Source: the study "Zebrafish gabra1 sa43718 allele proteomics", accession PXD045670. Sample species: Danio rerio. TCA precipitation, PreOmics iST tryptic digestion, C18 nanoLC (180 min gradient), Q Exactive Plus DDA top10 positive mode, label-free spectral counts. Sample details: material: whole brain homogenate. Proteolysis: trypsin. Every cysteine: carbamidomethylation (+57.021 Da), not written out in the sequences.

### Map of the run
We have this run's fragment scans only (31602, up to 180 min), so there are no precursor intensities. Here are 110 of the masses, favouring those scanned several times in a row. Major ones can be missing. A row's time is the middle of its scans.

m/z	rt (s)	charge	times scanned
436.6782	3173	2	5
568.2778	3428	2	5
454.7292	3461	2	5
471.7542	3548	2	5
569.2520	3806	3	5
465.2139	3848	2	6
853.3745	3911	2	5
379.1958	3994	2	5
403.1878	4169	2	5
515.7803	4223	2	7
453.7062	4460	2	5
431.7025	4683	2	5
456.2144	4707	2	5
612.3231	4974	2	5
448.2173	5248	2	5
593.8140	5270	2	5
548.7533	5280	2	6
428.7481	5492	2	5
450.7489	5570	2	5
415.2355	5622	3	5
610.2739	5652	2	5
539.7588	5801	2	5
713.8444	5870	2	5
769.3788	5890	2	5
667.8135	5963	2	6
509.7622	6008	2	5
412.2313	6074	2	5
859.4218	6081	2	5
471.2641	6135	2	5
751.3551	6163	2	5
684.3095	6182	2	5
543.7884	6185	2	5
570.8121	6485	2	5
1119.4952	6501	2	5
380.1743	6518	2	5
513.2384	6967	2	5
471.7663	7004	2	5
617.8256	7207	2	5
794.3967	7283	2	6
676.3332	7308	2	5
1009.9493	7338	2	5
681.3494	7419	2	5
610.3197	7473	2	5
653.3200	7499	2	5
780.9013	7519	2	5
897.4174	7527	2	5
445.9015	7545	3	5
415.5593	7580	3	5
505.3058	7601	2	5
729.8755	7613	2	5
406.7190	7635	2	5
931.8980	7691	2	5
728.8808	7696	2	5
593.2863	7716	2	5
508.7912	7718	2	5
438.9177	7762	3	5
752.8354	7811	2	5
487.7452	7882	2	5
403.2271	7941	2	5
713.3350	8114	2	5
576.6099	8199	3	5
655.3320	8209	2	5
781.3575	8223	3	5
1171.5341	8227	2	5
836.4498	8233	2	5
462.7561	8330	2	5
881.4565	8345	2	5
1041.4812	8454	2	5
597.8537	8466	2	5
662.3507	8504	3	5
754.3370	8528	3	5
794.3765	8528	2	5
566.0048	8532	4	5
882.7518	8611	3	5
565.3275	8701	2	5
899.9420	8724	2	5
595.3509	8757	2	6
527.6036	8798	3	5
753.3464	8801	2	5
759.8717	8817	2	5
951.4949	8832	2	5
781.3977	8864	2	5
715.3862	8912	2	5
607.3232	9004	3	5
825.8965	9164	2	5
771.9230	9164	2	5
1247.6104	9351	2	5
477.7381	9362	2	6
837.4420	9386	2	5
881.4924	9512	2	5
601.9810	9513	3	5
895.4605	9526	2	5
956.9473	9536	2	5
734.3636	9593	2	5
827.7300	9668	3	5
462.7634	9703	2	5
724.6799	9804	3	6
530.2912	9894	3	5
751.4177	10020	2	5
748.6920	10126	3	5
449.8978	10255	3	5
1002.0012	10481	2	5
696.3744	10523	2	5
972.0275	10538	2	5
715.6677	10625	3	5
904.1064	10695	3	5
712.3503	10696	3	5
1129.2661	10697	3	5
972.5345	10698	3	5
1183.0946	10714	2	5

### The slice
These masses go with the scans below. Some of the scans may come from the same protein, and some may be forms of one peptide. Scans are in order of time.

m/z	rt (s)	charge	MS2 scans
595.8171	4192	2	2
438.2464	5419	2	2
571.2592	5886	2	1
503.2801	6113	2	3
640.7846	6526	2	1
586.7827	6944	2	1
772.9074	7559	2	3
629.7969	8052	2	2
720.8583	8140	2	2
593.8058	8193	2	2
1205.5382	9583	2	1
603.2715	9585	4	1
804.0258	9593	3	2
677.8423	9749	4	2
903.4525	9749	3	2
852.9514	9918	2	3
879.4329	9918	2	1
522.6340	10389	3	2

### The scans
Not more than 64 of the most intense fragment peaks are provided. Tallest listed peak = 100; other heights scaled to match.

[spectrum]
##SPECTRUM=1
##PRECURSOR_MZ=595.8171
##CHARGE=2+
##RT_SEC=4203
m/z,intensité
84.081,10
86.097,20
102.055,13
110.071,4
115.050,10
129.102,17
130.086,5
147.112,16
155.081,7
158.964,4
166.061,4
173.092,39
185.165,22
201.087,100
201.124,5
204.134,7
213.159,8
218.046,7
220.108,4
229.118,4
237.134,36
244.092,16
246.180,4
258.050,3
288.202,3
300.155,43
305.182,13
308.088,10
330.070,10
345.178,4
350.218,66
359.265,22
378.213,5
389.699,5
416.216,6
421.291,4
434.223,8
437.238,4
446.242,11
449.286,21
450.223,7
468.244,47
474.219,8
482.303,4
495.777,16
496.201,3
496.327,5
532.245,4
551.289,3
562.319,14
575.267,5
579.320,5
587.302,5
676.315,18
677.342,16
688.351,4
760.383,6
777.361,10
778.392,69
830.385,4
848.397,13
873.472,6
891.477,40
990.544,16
Top candidate: AEVITDKETGK
Conf.: firm, 99%
From: Zgc:77366 (hnrnpa0a, Q6NYB0)
Peak labels:
  147.112 y1
  204.134 y2
  305.182 y3
  434.223 y4
  562.319 y5
  677.342 y6
  778.392 y7
  389.699 y7^2+
  891.477 y8
  446.242 y8^2+
  990.544 y9
  495.777 y9^2+
  201.087 b2
  300.155 b3
  129.102 y1-H2O
  130.086 y1-NH3
  416.216 y4-H2O
  760.383 y7-H2O
  873.472 y8-H2O
  437.238 y8-H2O^2+
  551.289 y10-H2O^2+
  173.092 a2
  587.302 parent-NH3^2+
  185.165 internal VI-CO
  201.124 internal EV-CO
  213.159 internal VI
  229.118 internal EV
  345.178 internal TDK
  474.219 internal TDKE
  84.081 immonium K-NH3
  86.097 immonium L/I
  102.055 immonium E

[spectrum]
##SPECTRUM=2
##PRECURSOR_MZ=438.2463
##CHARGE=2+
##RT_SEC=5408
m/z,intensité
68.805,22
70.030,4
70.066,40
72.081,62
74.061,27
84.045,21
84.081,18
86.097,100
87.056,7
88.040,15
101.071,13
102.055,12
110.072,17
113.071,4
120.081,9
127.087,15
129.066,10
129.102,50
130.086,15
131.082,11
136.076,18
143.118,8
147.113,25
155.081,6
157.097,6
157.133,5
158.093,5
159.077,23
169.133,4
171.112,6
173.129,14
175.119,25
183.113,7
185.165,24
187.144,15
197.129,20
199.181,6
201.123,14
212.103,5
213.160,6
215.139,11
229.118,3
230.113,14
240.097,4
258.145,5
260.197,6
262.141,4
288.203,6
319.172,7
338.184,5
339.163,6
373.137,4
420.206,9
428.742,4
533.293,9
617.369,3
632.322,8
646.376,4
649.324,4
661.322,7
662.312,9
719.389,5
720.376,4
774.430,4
Top candidate: TGALIGTDK
Conf.: firm, 99%
From: NADH dehydrogenase [ubiquinone] 1 alpha subcomplex subunit 12 (ndufa12, Q498W6)
Peak labels:
  147.113 y1
  262.141 y2
  420.206 y4
  533.293 y5
  646.376 y6
  774.430 y8
  159.077 b2
  230.113 b3
  129.102 y1-H2O
  130.086 y1-NH3
  258.145 y5-H2O^2+
  212.103 b3-H2O
  74.061 a1
  131.082 a2
  84.081 immonium K-NH3
  86.097 immonium L/I
  88.040 immonium D

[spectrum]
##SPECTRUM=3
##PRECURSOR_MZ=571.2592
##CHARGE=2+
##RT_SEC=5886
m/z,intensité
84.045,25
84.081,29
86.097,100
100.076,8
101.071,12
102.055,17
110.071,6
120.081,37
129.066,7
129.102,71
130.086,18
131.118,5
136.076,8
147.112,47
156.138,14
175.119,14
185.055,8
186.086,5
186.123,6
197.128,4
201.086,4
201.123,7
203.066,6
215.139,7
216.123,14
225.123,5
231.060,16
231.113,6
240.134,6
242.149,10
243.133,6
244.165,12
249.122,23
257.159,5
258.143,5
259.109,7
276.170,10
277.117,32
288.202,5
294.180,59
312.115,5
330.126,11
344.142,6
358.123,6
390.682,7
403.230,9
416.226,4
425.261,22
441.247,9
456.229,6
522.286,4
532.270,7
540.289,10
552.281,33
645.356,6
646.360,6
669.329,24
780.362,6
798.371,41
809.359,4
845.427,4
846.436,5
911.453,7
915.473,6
Top candidate: DDIEEDHLR
Conf.: firm, 99%
From: Zgc:77366 (hnrnpa0a, Q6NYB0)
Peak labels:
  175.119 y1
  288.202 y2
  425.261 y3
  540.289 y4
  669.329 y5
  798.371 y6
  911.453 y7
  456.229 y7^2+
  231.060 b2
  344.142 b3
  780.362 y6-H2O
  390.682 y6-H2O^2+
  203.066 a2
  84.045 immonium E-H2O
  86.097 immonium L/I
  102.055 immonium E
  110.071 immonium H
Probably co-isolated: QKYEEGQAELEGAQK (3+), giving y1 147.112, b2 257.159, y4 403.230, y5 532.270, y6 645.356, y8 845.427

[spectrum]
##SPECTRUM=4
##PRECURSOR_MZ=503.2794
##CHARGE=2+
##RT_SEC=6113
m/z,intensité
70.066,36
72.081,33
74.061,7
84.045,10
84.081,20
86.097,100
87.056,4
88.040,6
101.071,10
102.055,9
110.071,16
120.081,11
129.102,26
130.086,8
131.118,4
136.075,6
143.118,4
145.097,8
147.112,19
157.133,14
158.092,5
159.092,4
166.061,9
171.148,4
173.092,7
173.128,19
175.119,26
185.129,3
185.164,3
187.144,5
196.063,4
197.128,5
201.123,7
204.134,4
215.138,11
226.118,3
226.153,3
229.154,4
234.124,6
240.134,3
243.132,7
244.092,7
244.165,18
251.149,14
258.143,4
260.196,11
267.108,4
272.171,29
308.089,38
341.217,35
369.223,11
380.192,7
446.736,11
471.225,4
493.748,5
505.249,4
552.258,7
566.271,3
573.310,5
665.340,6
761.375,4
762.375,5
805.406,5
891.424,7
Top candidate: IHEWVPPK
Conf.: firm, 99%
From: NADH dehydrogenase [ubiquinone] 1 alpha subcomplex subunit 12 (ndufa12, Q498W6)
Peak labels:
  147.112 y1
  244.165 y2
  341.217 y3
  446.736 y7^2+
  251.149 b2
  380.192 b3
  566.271 b4
  665.340 b5
  129.102 y1-H2O
  130.086 y1-NH3
  226.153 y2-H2O
  197.128 internal VP
  267.108 internal HE
  552.258 internal HEWV
  70.066 immonium P
  72.081 immonium V
  84.045 immonium E-H2O
  84.081 immonium K-NH3
  86.097 immonium L/I
  102.055 immonium E
  110.071 immonium H
  159.092 immonium W

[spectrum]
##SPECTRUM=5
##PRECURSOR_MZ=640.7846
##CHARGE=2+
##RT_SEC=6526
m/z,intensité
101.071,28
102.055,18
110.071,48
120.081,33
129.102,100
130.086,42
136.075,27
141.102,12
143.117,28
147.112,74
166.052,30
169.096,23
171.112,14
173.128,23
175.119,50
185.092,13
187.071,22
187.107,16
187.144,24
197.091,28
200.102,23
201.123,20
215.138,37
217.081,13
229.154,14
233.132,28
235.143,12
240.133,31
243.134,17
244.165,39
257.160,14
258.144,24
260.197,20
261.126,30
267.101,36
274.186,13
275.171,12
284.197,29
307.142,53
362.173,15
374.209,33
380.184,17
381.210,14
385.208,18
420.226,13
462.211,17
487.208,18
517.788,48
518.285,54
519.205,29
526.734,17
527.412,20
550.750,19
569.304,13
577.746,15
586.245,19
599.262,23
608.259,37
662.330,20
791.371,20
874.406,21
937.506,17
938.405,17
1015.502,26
Top candidate: (+42.01)-TAQM(+15.99)ENQLCK
Conf.: firm, 99%
From: Zgc:77366 (hnrnpa0a, Q6NYB0)
Peak labels:
  147.112 y1
  307.142 y2
  420.226 y3
  662.330 y5
  791.371 y6
  938.405 y7
  129.102 y1-H2O
  130.086 y1-NH3
  874.406 y7-CH4SO
  197.091 b2-H2O
  187.107 a2
  101.071 immonium Q
  102.055 immonium E

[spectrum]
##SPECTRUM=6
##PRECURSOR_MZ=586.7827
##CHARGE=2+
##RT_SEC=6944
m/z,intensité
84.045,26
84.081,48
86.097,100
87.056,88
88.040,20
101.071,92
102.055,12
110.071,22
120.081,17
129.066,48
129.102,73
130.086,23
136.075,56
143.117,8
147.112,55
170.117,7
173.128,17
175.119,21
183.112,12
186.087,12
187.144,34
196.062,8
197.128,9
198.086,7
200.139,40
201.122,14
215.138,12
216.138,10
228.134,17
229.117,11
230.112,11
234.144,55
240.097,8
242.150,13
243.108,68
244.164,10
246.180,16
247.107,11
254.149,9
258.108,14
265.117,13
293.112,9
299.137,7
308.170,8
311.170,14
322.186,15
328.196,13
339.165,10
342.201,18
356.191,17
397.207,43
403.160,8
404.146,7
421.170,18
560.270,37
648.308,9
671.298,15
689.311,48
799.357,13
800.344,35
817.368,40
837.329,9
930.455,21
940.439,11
Top candidate: GANLQEYYSK
Conf.: firm, 99%
From: RNA helicase (dhx9, A0A8M1P3F9)
Peak labels:
  147.112 y1
  234.144 y2
  397.207 y3
  560.270 y4
  689.311 y5
  817.368 y6
  930.455 y7
  129.066 b2
  243.108 b3
  356.191 b4
  129.102 y1-H2O
  130.086 y1-NH3
  671.298 y5-H2O
  799.357 y6-H2O
  800.344 y6-NH3
  339.165 b4-NH3
  101.071 a2
  328.196 a4
  186.087 internal AN
  200.139 internal NL-CO
  228.134 internal NL
  230.112 internal QE-CO
  240.097 internal QE-H2O
  242.150 internal LQ
  258.108 internal QE
  265.117 internal EY-CO
  293.112 internal EY
  403.160 internal QEY-H2O
  421.170 internal QEY
  84.045 immonium E-H2O
  84.081 immonium K-NH3
  86.097 immonium L/I
  87.056 immonium N
  102.055 immonium E
  136.075 immonium Y

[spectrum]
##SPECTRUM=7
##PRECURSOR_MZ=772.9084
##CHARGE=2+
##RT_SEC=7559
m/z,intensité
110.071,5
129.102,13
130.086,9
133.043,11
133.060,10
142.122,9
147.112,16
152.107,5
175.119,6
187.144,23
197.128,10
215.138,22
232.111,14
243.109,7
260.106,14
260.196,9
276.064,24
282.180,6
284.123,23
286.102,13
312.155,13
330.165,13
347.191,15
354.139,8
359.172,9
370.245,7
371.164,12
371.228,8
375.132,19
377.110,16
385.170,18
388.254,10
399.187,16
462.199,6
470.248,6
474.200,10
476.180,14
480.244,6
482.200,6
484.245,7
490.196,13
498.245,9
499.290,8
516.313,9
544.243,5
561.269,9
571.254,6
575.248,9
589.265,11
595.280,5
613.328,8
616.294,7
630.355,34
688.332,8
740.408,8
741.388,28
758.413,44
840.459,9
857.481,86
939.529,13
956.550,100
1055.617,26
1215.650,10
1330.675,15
Top candidate: LTDCVVVQNQQLK
Conf.: firm, 99%
From: Zgc:77366 (hnrnpa0a, Q6NYB0)
Peak labels:
  147.112 y1
  260.196 y2
  388.254 y3
  516.313 y4
  630.355 y5
  758.413 y6
  857.481 y7
  956.550 y8
  1055.617 y9
  1215.650 y10
  1330.675 y11
  215.138 b2
  330.165 b3
  490.196 b4
  589.265 b5
  688.332 b6
  129.102 y1-H2O
  130.086 y1-NH3
  370.245 y3-H2O
  371.228 y3-NH3
  499.290 y4-NH3
  613.328 y5-NH3
  741.388 y6-NH3
  840.459 y7-NH3
  939.529 y8-NH3
  197.128 b2-H2O
  312.155 b3-H2O
  571.254 b5-H2O
  187.144 a2
  462.199 a4
  561.269 a5
  232.111 internal CV-CO
  243.109 internal QN
  260.106 internal CV
  276.064 internal DC
  359.172 internal CVV
  371.164 internal QNQ
  375.132 internal DCV
  377.110 internal TDC
  474.200 internal DCVV
  476.180 internal TDCV
  133.043 immonium C(cam)

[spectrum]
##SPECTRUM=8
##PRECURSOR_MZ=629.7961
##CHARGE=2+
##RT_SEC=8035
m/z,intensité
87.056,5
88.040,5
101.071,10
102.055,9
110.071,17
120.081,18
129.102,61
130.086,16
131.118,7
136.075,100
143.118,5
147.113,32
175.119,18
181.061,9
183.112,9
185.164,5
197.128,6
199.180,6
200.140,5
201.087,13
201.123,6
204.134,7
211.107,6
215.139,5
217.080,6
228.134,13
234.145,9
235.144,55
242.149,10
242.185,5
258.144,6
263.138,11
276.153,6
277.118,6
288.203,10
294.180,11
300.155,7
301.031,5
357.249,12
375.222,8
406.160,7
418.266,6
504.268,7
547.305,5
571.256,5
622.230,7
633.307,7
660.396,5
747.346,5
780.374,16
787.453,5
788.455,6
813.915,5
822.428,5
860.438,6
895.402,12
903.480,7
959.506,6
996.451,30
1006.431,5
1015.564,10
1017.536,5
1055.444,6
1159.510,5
Top candidate: VYTDFEEVEK
Conf.: firm, 99%
From: Tyrosine--tRNA ligase, cytoplasmic (yars1, Q6TGS6)
Peak labels:
  147.113 y1
  276.153 y2
  375.222 y3
  504.268 y4
  633.307 y5
  780.374 y6
  895.402 y7
  996.451 y8
  1159.510 y9
  263.138 b2
  129.102 y1-H2O
  130.086 y1-NH3
  258.144 y2-H2O
  571.256 y9-H2O^2+
  235.144 a2
  217.080 internal TD
  277.118 internal FE
  406.160 internal FEE
  88.040 immonium D
  102.055 immonium E
  120.081 immonium F
  136.075 immonium Y
Probably co-isolated: LNQDQLEALSK (2+), giving b2 228.134, y2 234.145, y4 418.266, y5 547.305, y6 660.396, y8 903.480

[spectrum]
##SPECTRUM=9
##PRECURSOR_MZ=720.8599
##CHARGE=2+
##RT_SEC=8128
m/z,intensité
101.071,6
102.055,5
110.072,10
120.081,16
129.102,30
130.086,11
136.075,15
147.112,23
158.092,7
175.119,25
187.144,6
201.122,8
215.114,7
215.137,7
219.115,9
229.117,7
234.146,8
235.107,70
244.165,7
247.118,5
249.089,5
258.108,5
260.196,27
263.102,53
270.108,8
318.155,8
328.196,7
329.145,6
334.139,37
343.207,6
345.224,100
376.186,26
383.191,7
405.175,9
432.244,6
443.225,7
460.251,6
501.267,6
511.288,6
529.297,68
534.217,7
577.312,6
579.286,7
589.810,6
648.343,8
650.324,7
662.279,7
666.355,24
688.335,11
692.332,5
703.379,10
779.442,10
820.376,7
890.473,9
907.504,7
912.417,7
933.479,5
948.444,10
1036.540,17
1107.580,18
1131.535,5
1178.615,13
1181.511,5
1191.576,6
Top candidate: DFAAEQIHPGDLK
Conf.: firm, 99%
From: Tyrosine--tRNA ligase, cytoplasmic (yars1, Q6TGS6)
Peak labels:
  147.112 y1
  260.196 y2
  432.244 y4
  529.297 y5
  666.355 y6
  779.442 y7
  907.504 y8
  1036.540 y9
  1107.580 y10
  1178.615 y11
  589.810 y11^2+
  263.102 b2
  334.139 b3
  405.175 b4
  534.217 b5
  662.279 b6
  912.417 b8
  1181.511 b11
  129.102 y1-H2O
  130.086 y1-NH3
  511.288 y5-H2O
  648.343 y6-H2O
  890.473 y8-NH3
  235.107 a2
  201.122 internal DL-CO
  229.117 internal DL
  258.108 internal EQ
  270.108 internal PGD
  329.145 internal AEQ
  383.191 internal PGDL
  101.071 immonium Q
  102.055 immonium E
  110.072 immonium H
  120.081 immonium F
Probably co-isolated: M(+15.99)VDM(+15.99)LQDSFPAR (2+), giving y1 175.119, y3 343.207, y5 577.312, y6 692.332, y8 933.479

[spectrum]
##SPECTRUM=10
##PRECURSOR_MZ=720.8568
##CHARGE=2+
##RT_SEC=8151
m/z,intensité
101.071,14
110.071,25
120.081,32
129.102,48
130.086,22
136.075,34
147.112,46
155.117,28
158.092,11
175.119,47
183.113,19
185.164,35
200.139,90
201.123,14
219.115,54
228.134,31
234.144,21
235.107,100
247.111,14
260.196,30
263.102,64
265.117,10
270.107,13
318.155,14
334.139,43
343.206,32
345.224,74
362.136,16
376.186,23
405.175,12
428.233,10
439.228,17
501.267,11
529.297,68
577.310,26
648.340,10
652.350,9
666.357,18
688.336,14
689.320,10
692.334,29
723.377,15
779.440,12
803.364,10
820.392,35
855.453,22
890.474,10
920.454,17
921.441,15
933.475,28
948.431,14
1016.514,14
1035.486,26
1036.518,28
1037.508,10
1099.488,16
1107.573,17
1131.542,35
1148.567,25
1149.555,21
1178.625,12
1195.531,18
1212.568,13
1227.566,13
The same precursor as scan 9 and at about the same time. Shared peaks include that scan's b3, b4, y1, y2, y5, y6, y7 and y10.
Top candidate: DFAAEQIHPGDLK
Conf.: firm, 99%
From: Tyrosine--tRNA ligase, cytoplasmic (yars1, Q6TGS6)
Peak labels:
  147.112 y1
  260.196 y2
  529.297 y5
  666.357 y6
  779.440 y7
  1107.573 y10
  263.102 b2
  334.139 b3
  405.175 b4
  129.102 y1-H2O
  130.086 y1-NH3
  648.340 y6-H2O
  890.474 y8-NH3
  235.107 a2
  270.107 internal PGD
  101.071 immonium Q
  110.071 immonium H
  120.081 immonium F
Probably co-isolated: M(+15.99)VDM(+15.99)LQDSFPAR (2+), giving y1 175.119, b2 247.111, y3 343.206, b3 362.136, y5 577.310, y6 692.334, y7 820.392, y8 933.475, y10 1195.531

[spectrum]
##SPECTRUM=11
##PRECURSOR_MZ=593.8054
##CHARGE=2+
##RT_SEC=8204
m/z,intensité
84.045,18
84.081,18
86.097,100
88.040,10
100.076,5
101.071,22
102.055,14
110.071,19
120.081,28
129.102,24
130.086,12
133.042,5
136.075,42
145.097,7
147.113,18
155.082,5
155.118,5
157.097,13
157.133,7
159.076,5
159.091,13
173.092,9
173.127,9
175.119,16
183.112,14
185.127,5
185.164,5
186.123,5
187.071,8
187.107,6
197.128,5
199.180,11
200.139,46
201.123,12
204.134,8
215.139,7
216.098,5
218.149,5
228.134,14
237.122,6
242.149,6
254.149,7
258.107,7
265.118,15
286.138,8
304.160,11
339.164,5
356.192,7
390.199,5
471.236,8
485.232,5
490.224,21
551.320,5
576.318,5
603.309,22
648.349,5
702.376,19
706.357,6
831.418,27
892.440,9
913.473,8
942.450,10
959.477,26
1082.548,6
Top candidate: NLQEVLGEER
Conf.: firm, 99%
From: Tyrosine--tRNA ligase, cytoplasmic (yars1, Q6TGS6)
Peak labels:
  175.119 y1
  304.160 y2
  490.224 y4
  603.309 y5
  702.376 y6
  831.418 y7
  959.477 y8
  228.134 b2
  356.192 b3
  485.232 b4
  942.450 y8-NH3
  471.236 y8-H2O^2+
  339.164 b3-NH3
  200.139 a2
  159.076 internal GE-CO
  187.071 internal GE
  242.149 internal LQ
  258.107 internal QE
  84.045 immonium E-H2O
  86.097 immonium L/I
  101.071 immonium Q
  102.055 immonium E

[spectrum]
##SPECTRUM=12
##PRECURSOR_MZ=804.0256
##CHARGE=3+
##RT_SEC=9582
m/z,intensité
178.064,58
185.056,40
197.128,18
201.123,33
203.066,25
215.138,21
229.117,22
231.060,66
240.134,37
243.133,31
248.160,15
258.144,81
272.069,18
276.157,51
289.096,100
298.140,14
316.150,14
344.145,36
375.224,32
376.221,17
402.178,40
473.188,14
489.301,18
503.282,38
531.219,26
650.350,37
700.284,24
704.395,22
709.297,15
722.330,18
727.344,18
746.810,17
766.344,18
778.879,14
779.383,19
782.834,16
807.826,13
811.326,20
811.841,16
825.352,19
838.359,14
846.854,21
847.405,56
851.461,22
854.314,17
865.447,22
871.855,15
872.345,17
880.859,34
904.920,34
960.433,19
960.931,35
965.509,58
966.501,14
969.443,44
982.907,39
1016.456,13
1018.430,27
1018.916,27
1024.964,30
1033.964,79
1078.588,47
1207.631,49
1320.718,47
Top candidate: DDIEEDHLRDCFSQFGAVEK
Conf.: firm, 99%
From: Zgc:77366 (hnrnpa0a, Q6NYB0)
Peak labels:
  276.157 y2
  375.224 y3
  503.282 y5
  650.350 y6
  865.447 y8
  722.330 y12^2+
  778.879 y13^2+
  847.405 y14^2+
  904.920 y15^2+
  969.443 y16^2+
  1033.964 y17^2+
  727.344 y18^3+
  231.060 b2
  344.145 b3
  473.188 b4
  854.314 b7
  880.859 b14^2+
  982.907 b16^2+
  1018.430 b17^2+
  258.144 y2-H2O
  960.433 y16-H2O^2+
  960.931 y16-NH3^2+
  1024.964 y17-H2O^2+
  807.826 b13-H2O^2+
  871.855 b14-H2O^2+
  872.345 b14-NH3^2+
  203.066 a2
  316.150 a3
  201.123 internal DI-CO
  215.138 internal IE-CO
  229.117 internal DI
  243.133 internal IE
  779.383 y13^2+ 13C
Probably co-isolated: CQLEINFNTLQTK (2+), giving y2 248.160, b2 289.096, y3 376.221, b3 402.178, y4 489.301, b4 531.219, y6 704.395, y7 851.461, y8 965.509, y9 1078.588, y10 1207.631, y11 1320.718

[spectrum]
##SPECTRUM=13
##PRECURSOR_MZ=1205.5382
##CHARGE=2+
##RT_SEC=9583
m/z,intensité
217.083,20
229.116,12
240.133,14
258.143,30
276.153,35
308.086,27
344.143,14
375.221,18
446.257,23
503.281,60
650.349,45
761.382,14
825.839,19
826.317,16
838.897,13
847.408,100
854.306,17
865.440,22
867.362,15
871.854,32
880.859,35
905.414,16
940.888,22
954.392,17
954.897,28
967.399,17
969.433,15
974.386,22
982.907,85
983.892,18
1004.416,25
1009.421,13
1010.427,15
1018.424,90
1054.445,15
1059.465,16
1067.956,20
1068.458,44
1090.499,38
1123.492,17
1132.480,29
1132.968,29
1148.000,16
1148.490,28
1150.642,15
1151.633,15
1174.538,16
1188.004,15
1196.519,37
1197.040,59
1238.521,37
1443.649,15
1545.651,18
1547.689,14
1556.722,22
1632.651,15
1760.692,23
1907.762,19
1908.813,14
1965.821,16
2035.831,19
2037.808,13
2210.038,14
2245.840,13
The same neutral mass as scan 12, in a different charge state and at about the same time. Recurring here: that scan's b17^2+, y2, y3, y5, y6, y8, y14^2+ and y16^2+.
Top candidate: DDIEEDHLRDCFSQFGAVEK
Conf.: firm, 99%
From: Zgc:77366 (hnrnpa0a, Q6NYB0)
Peak labels:
  276.153 y2
  375.221 y3
  446.257 y4
  503.281 y5
  650.349 y6
  865.440 y8
  1443.649 y12
  1556.722 y13
  847.408 y14^2+
  969.433 y16^2+
  1090.499 y18^2+
  1148.000 y19^2+
  344.143 b3
  854.306 b7
  967.399 b8
  1123.492 b9
  1238.521 b10
  1545.651 b12
  1632.651 b13
  1760.692 b14
  880.859 b14^2+
  1907.762 b15
  954.392 b15^2+
  982.907 b16^2+
  2035.831 b17
  1018.424 b17^2+
  1067.956 b18^2+
  1132.480 b19^2+
  258.143 y2-H2O
  761.382 y7-NH3
  838.897 y14-NH3^2+
  871.854 b14-H2O^2+
  974.386 b16-NH3^2+
  1009.421 b17-H2O^2+
  1059.465 b18-NH3^2+
  826.317 a7
  1196.519 parent-H2O^2+
  1197.040 parent-NH3^2+
  229.116 internal DI
  954.897 b15^2+ 13C
  1068.458 b18^2+ 13C

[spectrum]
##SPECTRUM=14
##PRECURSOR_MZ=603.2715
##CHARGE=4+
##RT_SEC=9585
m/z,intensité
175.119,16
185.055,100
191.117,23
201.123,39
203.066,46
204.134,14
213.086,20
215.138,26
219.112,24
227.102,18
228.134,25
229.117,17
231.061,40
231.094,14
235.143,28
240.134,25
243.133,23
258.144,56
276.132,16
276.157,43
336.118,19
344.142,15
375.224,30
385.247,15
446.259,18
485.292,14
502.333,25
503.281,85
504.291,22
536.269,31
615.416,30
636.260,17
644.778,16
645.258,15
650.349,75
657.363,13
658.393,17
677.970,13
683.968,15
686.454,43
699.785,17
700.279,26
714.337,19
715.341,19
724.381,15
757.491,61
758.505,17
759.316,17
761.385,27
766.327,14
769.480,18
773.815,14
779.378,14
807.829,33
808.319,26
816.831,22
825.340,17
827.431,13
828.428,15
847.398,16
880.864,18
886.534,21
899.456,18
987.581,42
The same neutral mass as scan 12, in a different charge state and at about the same time. Shared peaks include that scan's b2, b3, b14^2+, y2, y3, y5, y6 and y14^2+.
Top candidate: DDIEEDHLRDCFSQFGAVEK
Conf.: firm, 99%
From: Zgc:77366 (hnrnpa0a, Q6NYB0)
Peak labels:
  276.157 y2
  375.224 y3
  446.259 y4
  503.281 y5
  650.349 y6
  847.398 y14^2+
  231.061 b2
  344.142 b3
  699.785 b11^2+
  816.831 b13^2+
  880.864 b14^2+
  258.144 y2-H2O
  761.385 y7-NH3
  807.829 b13-H2O^2+
  808.319 b13-NH3^2+
  203.066 a2
  228.134 internal GAV
  276.132 internal FGA

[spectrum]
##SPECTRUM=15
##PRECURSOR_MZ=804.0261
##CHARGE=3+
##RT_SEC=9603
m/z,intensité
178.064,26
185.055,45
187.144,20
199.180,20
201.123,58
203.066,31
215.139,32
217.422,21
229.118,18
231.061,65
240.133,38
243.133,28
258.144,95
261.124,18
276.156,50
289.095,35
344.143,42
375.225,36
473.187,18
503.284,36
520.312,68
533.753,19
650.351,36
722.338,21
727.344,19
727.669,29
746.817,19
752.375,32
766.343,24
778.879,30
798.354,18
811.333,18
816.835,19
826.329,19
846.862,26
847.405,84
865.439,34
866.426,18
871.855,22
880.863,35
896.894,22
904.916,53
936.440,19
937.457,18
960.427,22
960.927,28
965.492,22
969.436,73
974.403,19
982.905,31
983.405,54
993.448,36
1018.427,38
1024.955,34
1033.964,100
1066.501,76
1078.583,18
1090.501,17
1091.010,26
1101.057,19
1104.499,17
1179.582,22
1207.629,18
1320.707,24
The same neutral mass as scan 14, in a different charge state and at about the same time. The peaks in common include that scan's b3, b13^2+, b14^2+, y2, y3, y5, y6 and y14^2+.
Top candidate: DDIEEDHLRDCFSQFGAVEK
Conf.: firm, 99%
From: Zgc:77366 (hnrnpa0a, Q6NYB0)
Peak labels:
  276.156 y2
  375.225 y3
  503.284 y5
  650.351 y6
  865.439 y8
  722.338 y12^2+
  778.879 y13^2+
  847.405 y14^2+
  904.916 y15^2+
  969.436 y16^2+
  1033.964 y17^2+
  1090.501 y18^2+
  727.344 y18^3+
  231.061 b2
  344.143 b3
  473.187 b4
  816.835 b13^2+
  880.863 b14^2+
  982.905 b16^2+
  1018.427 b17^2+
  258.144 y2-H2O
  960.427 y16-H2O^2+
  960.927 y16-NH3^2+
  1024.955 y17-H2O^2+
  871.855 b14-H2O^2+
  974.403 b16-NH3^2+
  203.066 a2
  798.354 parent-NH3^3+
  201.123 internal DI-CO
  215.139 internal IE-CO
  229.118 internal DI
  243.133 internal IE
  983.405 b16^2+ 13C
  1091.010 y18^2+ 13C

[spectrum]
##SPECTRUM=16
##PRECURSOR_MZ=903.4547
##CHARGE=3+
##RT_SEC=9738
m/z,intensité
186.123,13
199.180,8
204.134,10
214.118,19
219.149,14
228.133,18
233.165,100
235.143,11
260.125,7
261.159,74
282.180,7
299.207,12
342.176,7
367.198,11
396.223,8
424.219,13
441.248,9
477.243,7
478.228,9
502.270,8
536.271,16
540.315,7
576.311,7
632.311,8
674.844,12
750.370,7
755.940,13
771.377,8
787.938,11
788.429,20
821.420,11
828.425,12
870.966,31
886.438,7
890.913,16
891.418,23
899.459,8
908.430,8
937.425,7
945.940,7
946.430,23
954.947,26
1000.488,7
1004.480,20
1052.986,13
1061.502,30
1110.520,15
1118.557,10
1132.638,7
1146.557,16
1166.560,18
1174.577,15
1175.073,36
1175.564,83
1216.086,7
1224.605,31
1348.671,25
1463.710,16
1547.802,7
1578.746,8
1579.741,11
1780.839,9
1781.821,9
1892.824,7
Top candidate: LFVGGLNVQTTDDGLRNHFEQYGK
Conf.: firm, 99%
From: Zgc:77366 (hnrnpa0a, Q6NYB0)
Peak labels:
  204.134 y2
  367.198 y3
  771.377 y6
  908.430 y7
  1348.671 y11
  674.844 y11^2+
  1463.710 y12
  1578.746 y13
  1780.839 y15
  890.913 y15^2+
  954.947 y16^2+
  1004.480 y17^2+
  1061.502 y18^2+
  1146.557 y20^2+
  1175.073 y21^2+
  1224.605 y22^2+
  261.159 b2
  186.123 y2-H2O
  477.243 y4-H2O
  478.228 y4-NH3
  945.940 y16-H2O^2+
  946.430 y16-NH3^2+
  1052.986 y18-NH3^2+
  1166.560 y21-NH3^2+
  1216.086 y22-NH3^2+
  233.165 a2
  214.118 internal NV
  228.133 internal LN
  342.176 internal NVQ
  891.418 y15^2+ 13C
  1579.741 y13 13C

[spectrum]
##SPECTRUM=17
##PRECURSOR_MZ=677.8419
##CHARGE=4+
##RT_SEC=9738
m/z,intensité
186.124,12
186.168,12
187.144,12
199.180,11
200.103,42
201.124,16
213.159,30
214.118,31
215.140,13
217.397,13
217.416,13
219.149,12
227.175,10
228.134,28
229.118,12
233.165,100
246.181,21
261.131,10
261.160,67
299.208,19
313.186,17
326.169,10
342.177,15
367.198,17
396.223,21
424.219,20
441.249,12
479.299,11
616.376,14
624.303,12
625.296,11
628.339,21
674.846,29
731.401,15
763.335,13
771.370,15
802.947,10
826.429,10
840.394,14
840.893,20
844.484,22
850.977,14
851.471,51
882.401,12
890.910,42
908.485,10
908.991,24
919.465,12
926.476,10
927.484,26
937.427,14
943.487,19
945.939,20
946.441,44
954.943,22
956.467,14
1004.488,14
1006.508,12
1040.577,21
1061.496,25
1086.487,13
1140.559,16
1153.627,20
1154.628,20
The same neutral mass as scan 16, in a different charge state and at about the same time. The peaks in common include scan 16's b2, y3, y6, y11^2+, y15^2+, y16^2+, y17^2+ and y18^2+.
Top candidate: LFVGGLNVQTTDDGLRNHFEQYGK
Conf.: good, 90%
From: Zgc:77366 (hnrnpa0a, Q6NYB0)
Peak labels:
  367.198 y3
  624.303 y5
  771.370 y6
  674.846 y11^2+
  840.394 y14^2+
  890.910 y15^2+
  954.943 y16^2+
  1004.488 y17^2+
  1061.496 y18^2+
  261.160 b2
  186.124 y2-H2O
  882.401 y15-NH3^2+
  945.939 y16-H2O^2+
  946.441 y16-NH3^2+
  233.165 a2
  214.118 internal VGG
  228.134 internal GGL
  342.177 internal NVQ
  840.893 y14^2+ 13C

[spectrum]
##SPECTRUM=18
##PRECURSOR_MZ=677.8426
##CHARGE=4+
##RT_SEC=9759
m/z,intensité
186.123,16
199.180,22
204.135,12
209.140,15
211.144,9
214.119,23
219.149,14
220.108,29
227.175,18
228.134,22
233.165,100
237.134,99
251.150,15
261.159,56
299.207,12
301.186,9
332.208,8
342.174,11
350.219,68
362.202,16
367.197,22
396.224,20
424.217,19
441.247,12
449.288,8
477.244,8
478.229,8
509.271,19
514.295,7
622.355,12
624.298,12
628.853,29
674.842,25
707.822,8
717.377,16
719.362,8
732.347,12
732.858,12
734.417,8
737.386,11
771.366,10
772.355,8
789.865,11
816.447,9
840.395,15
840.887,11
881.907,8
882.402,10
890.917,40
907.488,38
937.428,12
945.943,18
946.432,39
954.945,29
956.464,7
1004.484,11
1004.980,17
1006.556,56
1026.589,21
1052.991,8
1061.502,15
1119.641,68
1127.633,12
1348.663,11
Same neutral mass as scan 16, in a different charge state and at about the same time. Recurring here: scan 16's y3, y6, y11, y11^2+, y15^2+, y16^2+, y17^2+ and y18^2+.
Top candidate: LFVGGLNVQTTDDGLRNHFEQYGK
Conf.: firm, 99%
From: Zgc:77366 (hnrnpa0a, Q6NYB0)
Peak labels:
  204.135 y2
  367.197 y3
  624.298 y5
  771.366 y6
  1348.663 y11
  674.842 y11^2+
  732.347 y12^2+
  789.865 y13^2+
  840.395 y14^2+
  890.917 y15^2+
  954.945 y16^2+
  1004.484 y17^2+
  1061.502 y18^2+
  261.159 b2
  186.123 y2-H2O
  477.244 y4-H2O
  478.229 y4-NH3
  881.907 y15-H2O^2+
  882.402 y15-NH3^2+
  945.943 y16-H2O^2+
  946.432 y16-NH3^2+
  1052.991 y18-NH3^2+
  233.165 a2
  214.119 internal VGG
  228.134 internal GGL
  342.174 internal NVQ
  1004.980 y17^2+ 13C

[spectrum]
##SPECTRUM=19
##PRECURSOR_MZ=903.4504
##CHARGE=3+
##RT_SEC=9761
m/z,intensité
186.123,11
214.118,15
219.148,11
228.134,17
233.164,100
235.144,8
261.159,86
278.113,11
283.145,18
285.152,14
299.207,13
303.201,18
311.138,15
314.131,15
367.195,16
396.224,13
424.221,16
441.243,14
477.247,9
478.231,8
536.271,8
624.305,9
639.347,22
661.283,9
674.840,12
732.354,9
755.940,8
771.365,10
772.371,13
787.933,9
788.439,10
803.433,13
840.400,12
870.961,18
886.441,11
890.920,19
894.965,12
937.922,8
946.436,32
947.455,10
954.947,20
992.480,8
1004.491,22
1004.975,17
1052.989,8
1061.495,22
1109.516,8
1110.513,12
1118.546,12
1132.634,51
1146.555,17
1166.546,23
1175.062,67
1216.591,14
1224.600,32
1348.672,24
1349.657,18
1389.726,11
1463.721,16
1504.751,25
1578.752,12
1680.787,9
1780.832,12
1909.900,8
The same neutral mass as scan 17, in a different charge state and at about the same time. The peaks in common include scan 17's y5, y6, y11^2+, y14^2+, y15^2+, y16^2+, y17^2+ and y18^2+.
Top candidate: LFVGGLNVQTTDDGLRNHFEQYGK
Conf.: firm, 99%
From: Zgc:77366 (hnrnpa0a, Q6NYB0)
Peak labels:
  367.195 y3
  624.305 y5
  771.365 y6
  1348.672 y11
  674.840 y11^2+
  1463.721 y12
  732.354 y12^2+
  1578.752 y13
  840.400 y14^2+
  1780.832 y15
  890.920 y15^2+
  954.947 y16^2+
  1004.491 y17^2+
  1061.495 y18^2+
  1146.555 y20^2+
  1175.062 y21^2+
  1224.600 y22^2+
  261.159 b2
  186.123 y2-H2O
  477.247 y4-H2O
  478.231 y4-NH3
  946.436 y16-NH3^2+
  1052.989 y18-NH3^2+
  1109.516 y19-NH3^2+
  1166.546 y21-NH3^2+
  233.164 a2
  214.118 internal NV
  228.134 internal LN

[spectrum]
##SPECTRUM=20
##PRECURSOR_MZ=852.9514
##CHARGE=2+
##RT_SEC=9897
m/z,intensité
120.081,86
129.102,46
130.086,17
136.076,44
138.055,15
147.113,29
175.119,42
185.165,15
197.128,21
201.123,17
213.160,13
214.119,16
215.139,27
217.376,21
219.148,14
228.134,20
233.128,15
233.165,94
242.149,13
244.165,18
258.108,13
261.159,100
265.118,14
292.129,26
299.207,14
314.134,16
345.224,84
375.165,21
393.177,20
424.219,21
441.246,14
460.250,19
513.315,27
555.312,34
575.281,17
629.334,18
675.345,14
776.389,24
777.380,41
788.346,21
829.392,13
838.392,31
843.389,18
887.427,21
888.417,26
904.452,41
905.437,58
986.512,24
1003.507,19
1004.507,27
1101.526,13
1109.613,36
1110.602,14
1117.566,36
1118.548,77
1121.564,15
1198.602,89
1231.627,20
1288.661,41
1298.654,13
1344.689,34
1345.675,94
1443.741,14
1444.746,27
Compared with scan 19, this peptide measures about 1003.44 Da lighter. The peaks in common include scan 19's b2. Shifted by that mass: scan 19's y11 to 345.224 (y3 here), y15 to 777.380 (y7 here).
Top candidate: LFVGGLNVQTTDDGLR
Conf.: firm, 99%
From: Zgc:77366 (hnrnpa0a, Q6NYB0)
Peak labels:
  175.119 y1
  345.224 y3
  460.250 y4
  575.281 y5
  777.380 y7
  905.437 y8
  1004.507 y9
  1118.548 y10
  1231.627 y11
  1288.661 y12
  1345.675 y13
  1444.746 y14
  261.159 b2
  887.427 y8-H2O
  888.417 y8-NH3
  1101.526 y10-NH3
  233.165 a2
  214.119 internal NV
  228.134 internal LN
  120.081 immonium F

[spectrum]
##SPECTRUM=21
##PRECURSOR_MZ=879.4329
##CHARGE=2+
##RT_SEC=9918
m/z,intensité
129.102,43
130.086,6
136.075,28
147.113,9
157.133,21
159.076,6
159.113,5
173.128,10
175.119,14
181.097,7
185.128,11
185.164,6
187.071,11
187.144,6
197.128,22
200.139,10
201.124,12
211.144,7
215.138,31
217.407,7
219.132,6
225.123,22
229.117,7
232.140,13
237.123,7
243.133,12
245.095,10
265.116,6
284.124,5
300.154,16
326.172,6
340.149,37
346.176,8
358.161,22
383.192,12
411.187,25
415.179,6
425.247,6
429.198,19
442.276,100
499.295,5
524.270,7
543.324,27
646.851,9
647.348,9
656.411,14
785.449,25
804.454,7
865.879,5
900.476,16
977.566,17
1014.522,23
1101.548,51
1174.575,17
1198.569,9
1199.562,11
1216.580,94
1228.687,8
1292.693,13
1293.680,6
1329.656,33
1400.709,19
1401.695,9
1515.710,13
Top candidate: ELDALDSNDELTPLGR
Conf.: firm, 99%
From: RNA helicase (dhx9, A0A8M1P3F9)
Peak labels:
  175.119 y1
  232.140 y2
  442.276 y4
  543.324 y5
  656.411 y6
  785.449 y7
  900.476 y8
  1014.522 y9
  1101.548 y10
  1216.580 y11
  1329.656 y12
  1400.709 y13
  243.133 b2
  358.161 b3
  429.198 b4
  425.247 y4-NH3
  1198.569 y11-H2O
  1199.562 y11-NH3
  225.123 b2-H2O
  340.149 b3-H2O
  411.187 b4-H2O
  524.270 b5-H2O
  215.138 a2
  157.133 internal AL-CO
  159.076 internal DA-CO
  185.128 internal AL
  187.071 internal DA
  201.124 internal LD-CO
  211.144 internal PL
  229.117 internal LD
  300.154 internal LDA
  415.179 internal DALD

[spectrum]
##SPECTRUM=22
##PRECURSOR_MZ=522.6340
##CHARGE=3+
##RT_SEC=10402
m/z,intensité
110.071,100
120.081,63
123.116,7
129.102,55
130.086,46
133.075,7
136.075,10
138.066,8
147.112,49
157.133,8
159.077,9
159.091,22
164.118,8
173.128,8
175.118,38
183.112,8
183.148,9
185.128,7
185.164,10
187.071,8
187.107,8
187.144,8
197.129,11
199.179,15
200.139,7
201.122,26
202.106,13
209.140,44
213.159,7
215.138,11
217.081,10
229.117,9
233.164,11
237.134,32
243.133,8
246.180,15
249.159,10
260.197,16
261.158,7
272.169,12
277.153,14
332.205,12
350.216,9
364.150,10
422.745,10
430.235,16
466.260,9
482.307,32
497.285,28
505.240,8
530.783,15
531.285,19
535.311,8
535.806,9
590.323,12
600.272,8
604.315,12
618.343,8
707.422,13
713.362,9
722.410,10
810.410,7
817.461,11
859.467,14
Top candidate: HVLFPLHSEFVIK
Conf.: firm, 99%
From: Tyrosine--tRNA ligase, cytoplasmic (yars1, Q6TGS6)
Peak labels:
  147.112 y1
  260.197 y2
  722.410 y6
  859.467 y7
  430.235 y7^2+
  535.311 y9^2+
  237.134 b2
  350.216 b3
  497.285 b4
  707.422 b6
  422.745 b7^2+
  466.260 b8^2+
  530.783 b9^2+
  604.315 b10^2+
  129.102 y1-H2O
  130.086 y1-NH3
  618.343 y5-NH3
  332.205 b3-H2O
  209.140 a2
  185.164 internal VL-CO
  213.159 internal VL
  217.081 internal SE
  233.164 internal LF-CO
  261.158 internal LF
  364.150 internal SEF
  110.071 immonium H
  120.081 immonium F
  531.285 b9^2+ 13C

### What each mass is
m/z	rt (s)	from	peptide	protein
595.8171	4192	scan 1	AEVITDKETGK	hnrnpa0a
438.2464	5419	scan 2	TGALIGTDK	ndufa12
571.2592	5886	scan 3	DDIEEDHLR	hnrnpa0a
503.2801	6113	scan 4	IHEWVPPK	ndufa12
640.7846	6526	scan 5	(+42.01)-TAQM(+15.99)ENQLCK	hnrnpa0a
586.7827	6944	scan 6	GANLQEYYSK	dhx9
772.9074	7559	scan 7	LTDCVVVQNQQLK	hnrnpa0a
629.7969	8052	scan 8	VYTDFEEVEK	yars1
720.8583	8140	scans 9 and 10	DFAAEQIHPGDLK	yars1
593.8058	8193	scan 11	NLQEVLGEER	yars1
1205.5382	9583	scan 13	DDIEEDHLRDCFSQFGAVEK	hnrnpa0a
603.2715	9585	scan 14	DDIEEDHLRDCFSQFGAVEK	hnrnpa0a
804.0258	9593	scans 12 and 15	DDIEEDHLRDCFSQFGAVEK	hnrnpa0a
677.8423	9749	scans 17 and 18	LFVGGLNVQTTDDGLRNHFEQYGK	hnrnpa0a
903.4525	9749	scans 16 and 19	LFVGGLNVQTTDDGLRNHFEQYGK	hnrnpa0a
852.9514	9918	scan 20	LFVGGLNVQTTDDGLR	hnrnpa0a
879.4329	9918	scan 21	ELDALDSNDELTPLGR	dhx9
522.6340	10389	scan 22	HVLFPLHSEFVIK	yars1

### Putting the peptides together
- Scans 1, 3, 5, 7, 12, 13, 14, 15, 16, 17, 18, 19 and 20: 7 peptides of Zgc:77366 (hnrnpa0a, Q6NYB0). These scans cover residues 2-48 and 110-140 of its 305 residues.
- Scans 2 and 4: 2 peptides of NADH dehydrogenase [ubiquinone] 1 alpha subcomplex subunit 12 (ndufa12, Q498W6). These scans cover residues 36-44 and 135-142 of its 146 residues.
- Scans 6 and 21: 2 peptides of RNA helicase (dhx9, A0A8M1P3F9). These scans cover residues 149-158 and 844-859 of its 1270 residues.
- Scans 8, 9, 10, 11 and 22: 4 peptides of Tyrosine--tRNA ligase, cytoplasmic (yars1, Q6TGS6). These scans cover residues 17-26, 266-278 and 288-310 of its 529 residues.